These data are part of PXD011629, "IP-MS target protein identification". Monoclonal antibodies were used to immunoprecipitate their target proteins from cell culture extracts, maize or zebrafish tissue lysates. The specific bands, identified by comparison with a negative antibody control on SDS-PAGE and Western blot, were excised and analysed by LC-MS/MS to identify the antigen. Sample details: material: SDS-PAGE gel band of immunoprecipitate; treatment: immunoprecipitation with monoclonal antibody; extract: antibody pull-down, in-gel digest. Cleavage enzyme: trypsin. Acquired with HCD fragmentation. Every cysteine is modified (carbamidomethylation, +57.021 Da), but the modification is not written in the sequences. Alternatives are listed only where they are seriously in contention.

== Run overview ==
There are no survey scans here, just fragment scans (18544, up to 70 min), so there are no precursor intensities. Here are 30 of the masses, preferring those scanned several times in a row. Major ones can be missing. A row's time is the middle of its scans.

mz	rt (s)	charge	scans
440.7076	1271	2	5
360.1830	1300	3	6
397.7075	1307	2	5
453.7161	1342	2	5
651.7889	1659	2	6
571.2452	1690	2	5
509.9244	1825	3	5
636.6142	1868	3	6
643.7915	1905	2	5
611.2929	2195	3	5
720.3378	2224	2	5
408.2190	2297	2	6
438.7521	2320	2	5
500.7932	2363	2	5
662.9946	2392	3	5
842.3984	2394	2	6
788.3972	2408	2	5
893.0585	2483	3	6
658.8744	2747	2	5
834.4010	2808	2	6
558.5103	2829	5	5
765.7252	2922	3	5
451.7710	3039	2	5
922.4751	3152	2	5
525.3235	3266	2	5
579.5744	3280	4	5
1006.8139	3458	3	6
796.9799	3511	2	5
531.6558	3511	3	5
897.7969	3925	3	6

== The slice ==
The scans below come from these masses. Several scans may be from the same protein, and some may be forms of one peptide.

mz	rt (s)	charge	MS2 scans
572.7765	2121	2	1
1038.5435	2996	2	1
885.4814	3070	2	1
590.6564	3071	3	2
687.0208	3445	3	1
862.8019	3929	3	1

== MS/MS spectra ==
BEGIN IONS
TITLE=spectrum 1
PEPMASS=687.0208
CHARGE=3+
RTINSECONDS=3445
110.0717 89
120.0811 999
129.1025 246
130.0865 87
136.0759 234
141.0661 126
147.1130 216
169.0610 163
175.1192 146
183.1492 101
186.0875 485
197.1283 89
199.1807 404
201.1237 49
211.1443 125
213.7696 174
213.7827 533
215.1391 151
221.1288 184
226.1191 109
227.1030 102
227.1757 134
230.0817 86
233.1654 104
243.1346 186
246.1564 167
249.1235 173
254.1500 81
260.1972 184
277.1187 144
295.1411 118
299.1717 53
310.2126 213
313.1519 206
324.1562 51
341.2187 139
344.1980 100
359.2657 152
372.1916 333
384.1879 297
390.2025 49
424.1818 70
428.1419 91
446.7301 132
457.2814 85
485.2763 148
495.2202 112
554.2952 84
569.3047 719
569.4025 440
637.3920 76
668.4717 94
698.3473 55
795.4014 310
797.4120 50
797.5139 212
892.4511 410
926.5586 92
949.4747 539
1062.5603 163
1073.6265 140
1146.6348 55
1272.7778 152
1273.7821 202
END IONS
Ion assignments: 175.1192 = y1 +R; 246.1564 = y2 +A; 569.3047 = y5 +PPE; 698.3473 = y6 +E; 795.4014 = y7 +P; 892.4511 = y8 +P; 446.7301 = y8^2; 949.4747 = y9 +G; 1062.5603 = y10 +L; 372.1916 = b3 +[Gln->pyro-Glu]-QLF; 485.2763 = b4 +L; 197.1283 = a2; 344.1980 = a3; 457.2814 = a4; 295.1411 = int. PSQ-18; 313.1519 = int. PSQ; 324.1562 = int. PPE; 384.1879 = int. PSQA; 390.2025 = int. FLE; 554.2952 = int. PSQALG; 120.0811 = F immonium
Possible sequences:
  [Gln->pyro-Glu]-QLFLEPSQALGPPEPPEAR - 0.99
Apparently also in the isolation window: ANITFEYM[Oxidation]FEEVPIVIK, charge 3, m/z 687.02; its peaks: 147.1130 = y1; 186.0875 = b2; 260.1972 = y2; 299.1717 = b3; 359.2657 = y3; 569.4025 = y5; 668.4717 = y6; 797.5139 = y7; 926.5586 = y8; 1073.6265 = y9

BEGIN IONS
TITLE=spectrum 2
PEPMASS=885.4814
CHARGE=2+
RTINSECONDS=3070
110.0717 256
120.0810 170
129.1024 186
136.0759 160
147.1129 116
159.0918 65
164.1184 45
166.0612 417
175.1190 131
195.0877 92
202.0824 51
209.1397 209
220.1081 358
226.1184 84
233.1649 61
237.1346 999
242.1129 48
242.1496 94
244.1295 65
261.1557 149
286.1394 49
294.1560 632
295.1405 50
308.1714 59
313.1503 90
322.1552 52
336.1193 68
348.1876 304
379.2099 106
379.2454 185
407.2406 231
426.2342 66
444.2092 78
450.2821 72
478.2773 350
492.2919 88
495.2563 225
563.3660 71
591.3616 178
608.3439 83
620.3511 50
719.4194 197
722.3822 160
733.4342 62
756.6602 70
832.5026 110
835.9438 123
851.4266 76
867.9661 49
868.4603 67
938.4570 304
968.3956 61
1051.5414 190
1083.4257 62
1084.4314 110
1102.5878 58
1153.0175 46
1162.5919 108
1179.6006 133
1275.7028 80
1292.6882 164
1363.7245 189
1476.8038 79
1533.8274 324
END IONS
Ion assignments: 147.1129 = y1 +K; 261.1557 = y2 +N; 348.1876 = y3 +S; 495.2563 = y4 +F; 608.3439 = y5 +L; 722.3822 = y6 +N; 851.4266 = y7 +E; 938.4570 = y8 +S; 1051.5414 = y9 +I; 1179.6006 = y10 +Q; 1292.6882 = y11 +L; 1363.7245 = y12 +A; 1476.8038 = y13 +L; 1533.8274 = y14 +G; 835.9438 = y15^2 +H; 237.1346 = b2 +VH; 294.1560 = b3 +G; 407.2406 = b4 +L; 478.2773 = b5 +A; 591.3616 = b6 +L; 719.4194 = b7 +Q; 832.5026 = b8 +I; 1275.7028 = b12; 129.1024 = y1-18; 244.1295 = y2-17; 209.1397 = a2; 379.2454 = a4; 450.2821 = a5; 563.3660 = a6; 195.0877 = int. HG; 202.0824 = int. SN; 242.1496 = int. LQ; 308.1714 = int. HGL; 379.2099 = int. HGLA; 444.2092 = int. ISEN; 110.0717 = H immonium; 120.0810 = F immonium
Possible sequences:
  VHGLALQISENLFSNK - 0.99

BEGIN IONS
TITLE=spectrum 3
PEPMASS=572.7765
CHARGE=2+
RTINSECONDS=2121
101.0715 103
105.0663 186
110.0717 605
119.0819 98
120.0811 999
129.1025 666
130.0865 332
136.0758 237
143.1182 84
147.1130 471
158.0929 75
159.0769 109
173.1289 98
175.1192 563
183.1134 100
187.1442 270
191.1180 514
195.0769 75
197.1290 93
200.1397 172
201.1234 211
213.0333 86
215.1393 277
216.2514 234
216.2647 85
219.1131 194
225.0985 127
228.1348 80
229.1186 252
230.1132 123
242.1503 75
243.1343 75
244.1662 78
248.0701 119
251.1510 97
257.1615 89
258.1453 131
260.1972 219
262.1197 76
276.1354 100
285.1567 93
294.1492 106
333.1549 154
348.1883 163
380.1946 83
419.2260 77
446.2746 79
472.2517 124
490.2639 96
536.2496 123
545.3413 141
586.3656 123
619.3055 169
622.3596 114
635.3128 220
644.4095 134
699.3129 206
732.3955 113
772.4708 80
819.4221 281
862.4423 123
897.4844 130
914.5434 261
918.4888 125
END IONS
Ion assignments: 147.1130 = y1 +K; 294.1492 = y2 +M[Oxidation]; 536.2496 = y4 +NQ; 699.3129 = y5 +Y; 219.1131 = b2 +AF; 333.1549 = b3 +N; 129.1025 = y1-18; 130.0865 = y1-17; 276.1354 = y2-18; 472.2517 = y4-64; 635.3128 = y5-64; 862.4423 = y7-64; 191.1180 = a2; 101.0715 = Q immonium; 120.0811 = F immonium; 136.0758 = Y immonium
Possible sequences:
  AFNLYNQM[Oxidation]K - 0.99

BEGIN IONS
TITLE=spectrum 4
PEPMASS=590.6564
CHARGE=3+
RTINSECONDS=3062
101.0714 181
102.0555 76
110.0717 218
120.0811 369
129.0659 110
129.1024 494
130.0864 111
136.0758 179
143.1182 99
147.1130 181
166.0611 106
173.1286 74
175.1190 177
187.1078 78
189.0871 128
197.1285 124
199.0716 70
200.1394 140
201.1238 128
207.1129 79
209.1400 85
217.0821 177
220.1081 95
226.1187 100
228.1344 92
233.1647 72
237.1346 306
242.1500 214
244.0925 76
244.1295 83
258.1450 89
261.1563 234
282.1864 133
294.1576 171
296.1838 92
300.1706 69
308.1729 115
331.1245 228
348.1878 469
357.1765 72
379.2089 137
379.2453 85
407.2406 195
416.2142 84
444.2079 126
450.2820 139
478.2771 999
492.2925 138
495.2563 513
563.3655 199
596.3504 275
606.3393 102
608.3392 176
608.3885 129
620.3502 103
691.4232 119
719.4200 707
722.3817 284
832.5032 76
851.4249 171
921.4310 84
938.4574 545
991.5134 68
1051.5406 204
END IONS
Same neutral mass as scan 2, in a different charge state and at about the same time. Shared peaks include scan 2's y2, y3, y4, y5, y6, y7, y8 and y9.
Ion assignments: 147.1130 = y1 +K; 261.1563 = y2 +N; 348.1878 = y3 +S; 495.2563 = y4 +F; 608.3392 = y5 +L; 722.3817 = y6 +N; 851.4249 = y7 +E; 938.4574 = y8 +S; 1051.5406 = y9 +I; 237.1346 = b2 +VH; 294.1576 = b3 +G; 407.2406 = b4 +L; 478.2771 = b5 +A; 296.1838 = b6^2 +L; 719.4200 = b7 +Q; 832.5032 = b8 +I; 129.1024 = y1-18; 130.0864 = y1-17; 244.1295 = y2-17; 921.4310 = y8-17; 209.1400 = a2; 379.2453 = a4; 450.2820 = a5; 691.4232 = a7; 173.1286 = int. IS-28; 189.0871 = int. SE-28; 199.0716 = int. SE-18; 200.1394 = int. NL-28; 201.1238 = int. IS; 217.0821 = int. SE; 228.1344 = int. NL; 242.1500 = int. LQ; 244.0925 = int. EN; 308.1729 = int. HGL; 331.1245 = int. SEN; 357.1765 = int. ENL; 379.2089 = int. HGLA; 444.2079 = int. ISEN; 101.0714 = Q immonium; 102.0555 = E immonium; 110.0717 = H immonium; 120.0811 = F immonium
Possible sequences:
  VHGLALQISENLFSNK - 0.99

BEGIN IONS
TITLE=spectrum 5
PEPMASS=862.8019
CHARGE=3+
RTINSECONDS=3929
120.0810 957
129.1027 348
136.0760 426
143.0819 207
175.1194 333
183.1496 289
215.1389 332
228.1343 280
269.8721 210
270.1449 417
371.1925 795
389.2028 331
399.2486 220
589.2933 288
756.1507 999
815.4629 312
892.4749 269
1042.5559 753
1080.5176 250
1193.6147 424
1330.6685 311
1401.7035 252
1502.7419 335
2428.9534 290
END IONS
Ion assignments: 175.1194 = y1 +R; 1080.5176 = y9; 1193.6147 = y10 +L; 1330.6685 = y11 +H; 1401.7035 = y12 +A; 1502.7419 = y13 +T; 1042.5559 = y19^2; 389.2028 = b4; 270.1449 = b3-18; 371.1925 = b4-18; 215.1389 = int. TI; 228.1343 = int. VQ; 120.0810 = F immonium
Possible sequences:
  STVTIGLVQALTAHLNVNSFACLR at M+1 - 0.90

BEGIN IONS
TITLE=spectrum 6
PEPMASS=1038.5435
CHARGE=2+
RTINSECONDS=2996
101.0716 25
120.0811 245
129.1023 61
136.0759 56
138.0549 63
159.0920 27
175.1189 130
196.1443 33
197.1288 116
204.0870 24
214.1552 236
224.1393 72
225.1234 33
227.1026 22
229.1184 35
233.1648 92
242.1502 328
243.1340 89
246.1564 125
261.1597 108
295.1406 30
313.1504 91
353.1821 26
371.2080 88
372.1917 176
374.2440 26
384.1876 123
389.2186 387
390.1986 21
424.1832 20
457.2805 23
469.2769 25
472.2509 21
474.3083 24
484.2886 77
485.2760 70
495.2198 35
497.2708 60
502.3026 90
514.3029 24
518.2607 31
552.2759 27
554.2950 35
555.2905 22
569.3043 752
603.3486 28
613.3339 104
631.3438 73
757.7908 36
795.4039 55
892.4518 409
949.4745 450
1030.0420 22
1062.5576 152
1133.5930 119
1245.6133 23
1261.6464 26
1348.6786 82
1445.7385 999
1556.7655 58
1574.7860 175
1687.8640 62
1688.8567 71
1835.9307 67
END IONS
Against scan 1, the neutral mass is about 17.03 Da heavier. Recurring here: that scan's y1, y2, y5, y7, y8, y9 and y10. Shifted by that mass: that scan's b3 to 389.2186, b4 to 502.3026.
Ion assignments: 175.1189 = y1 +R; 246.1564 = y2 +A; 472.2509 = y4 +PE; 569.3043 = y5 +P; 795.4039 = y7 +PE; 892.4518 = y8 +P; 949.4745 = y9 +G; 1062.5576 = y10 +L; 1133.5930 = y11 +A; 1261.6464 = y12 +Q; 1348.6786 = y13 +S; 1445.7385 = y14 +P; 1574.7860 = y15 +E; 1687.8640 = y16 +L; 242.1502 = b2 +QL; 389.2186 = b3 +F; 502.3026 = b4 +L; 631.3438 = b5 +E; 552.2759 = y5-17; 1556.7655 = y15-18; 224.1393 = b2-18; 225.1234 = b2-17; 371.2080 = b3-18; 372.1917 = b3-17; 484.2886 = b4-18; 485.2760 = b4-17; 613.3339 = b5-18; 101.0716 = a1; 214.1552 = a2; 474.3083 = a4; 603.3486 = a5; 227.1026 = int. EP; 233.1648 = int. LF-28; 243.1340 = int. LE; 261.1597 = int. LF; 295.1406 = int. PSQ-18; 313.1504 = int. PSQ; 374.2440 = int. LFL; 384.1876 = int. PSQA; 497.2708 = int. PSQAL; 518.2607 = int. PPEPP; 554.2950 = int. PSQALG; 120.0811 = F immonium; 1688.8567 = y16+i
Possible sequences:
  QLFLEPSQALGPPEPPEAR - 0.99

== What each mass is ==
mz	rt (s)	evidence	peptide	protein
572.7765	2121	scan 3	AFNLYNQM[Oxidation]K	PTCD1
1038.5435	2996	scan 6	QLFLEPSQALGPPEPPEAR	PTCD1
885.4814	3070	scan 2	VHGLALQISENLFSNK	MTHFD1L
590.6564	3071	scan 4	VHGLALQISENLFSNK	MTHFD1L
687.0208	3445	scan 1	[Gln->pyro-Glu]-QLFLEPSQALGPPEPPEAR	PTCD1
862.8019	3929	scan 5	STVTIGLVQALTAHLNVNSFACLR at M+1	MTHFD1L

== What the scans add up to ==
- Scans 1, 3 and 6: 2 peptides of Pentatricopeptide repeat-containing protein 1, mitochondrial (PTCD1, O75127, Homo sapiens). These scans cover residues 192-200 and 387-405 of its 700 residues.
- Scans 2, 4 and 5: 2 peptides of Monofunctional C1-tetrahydrofolate synthase, mitochondrial (MTHFD1L, Q6UB35, Homo sapiens). These scans cover residues 153-168 and 430-453 of its 978 residues.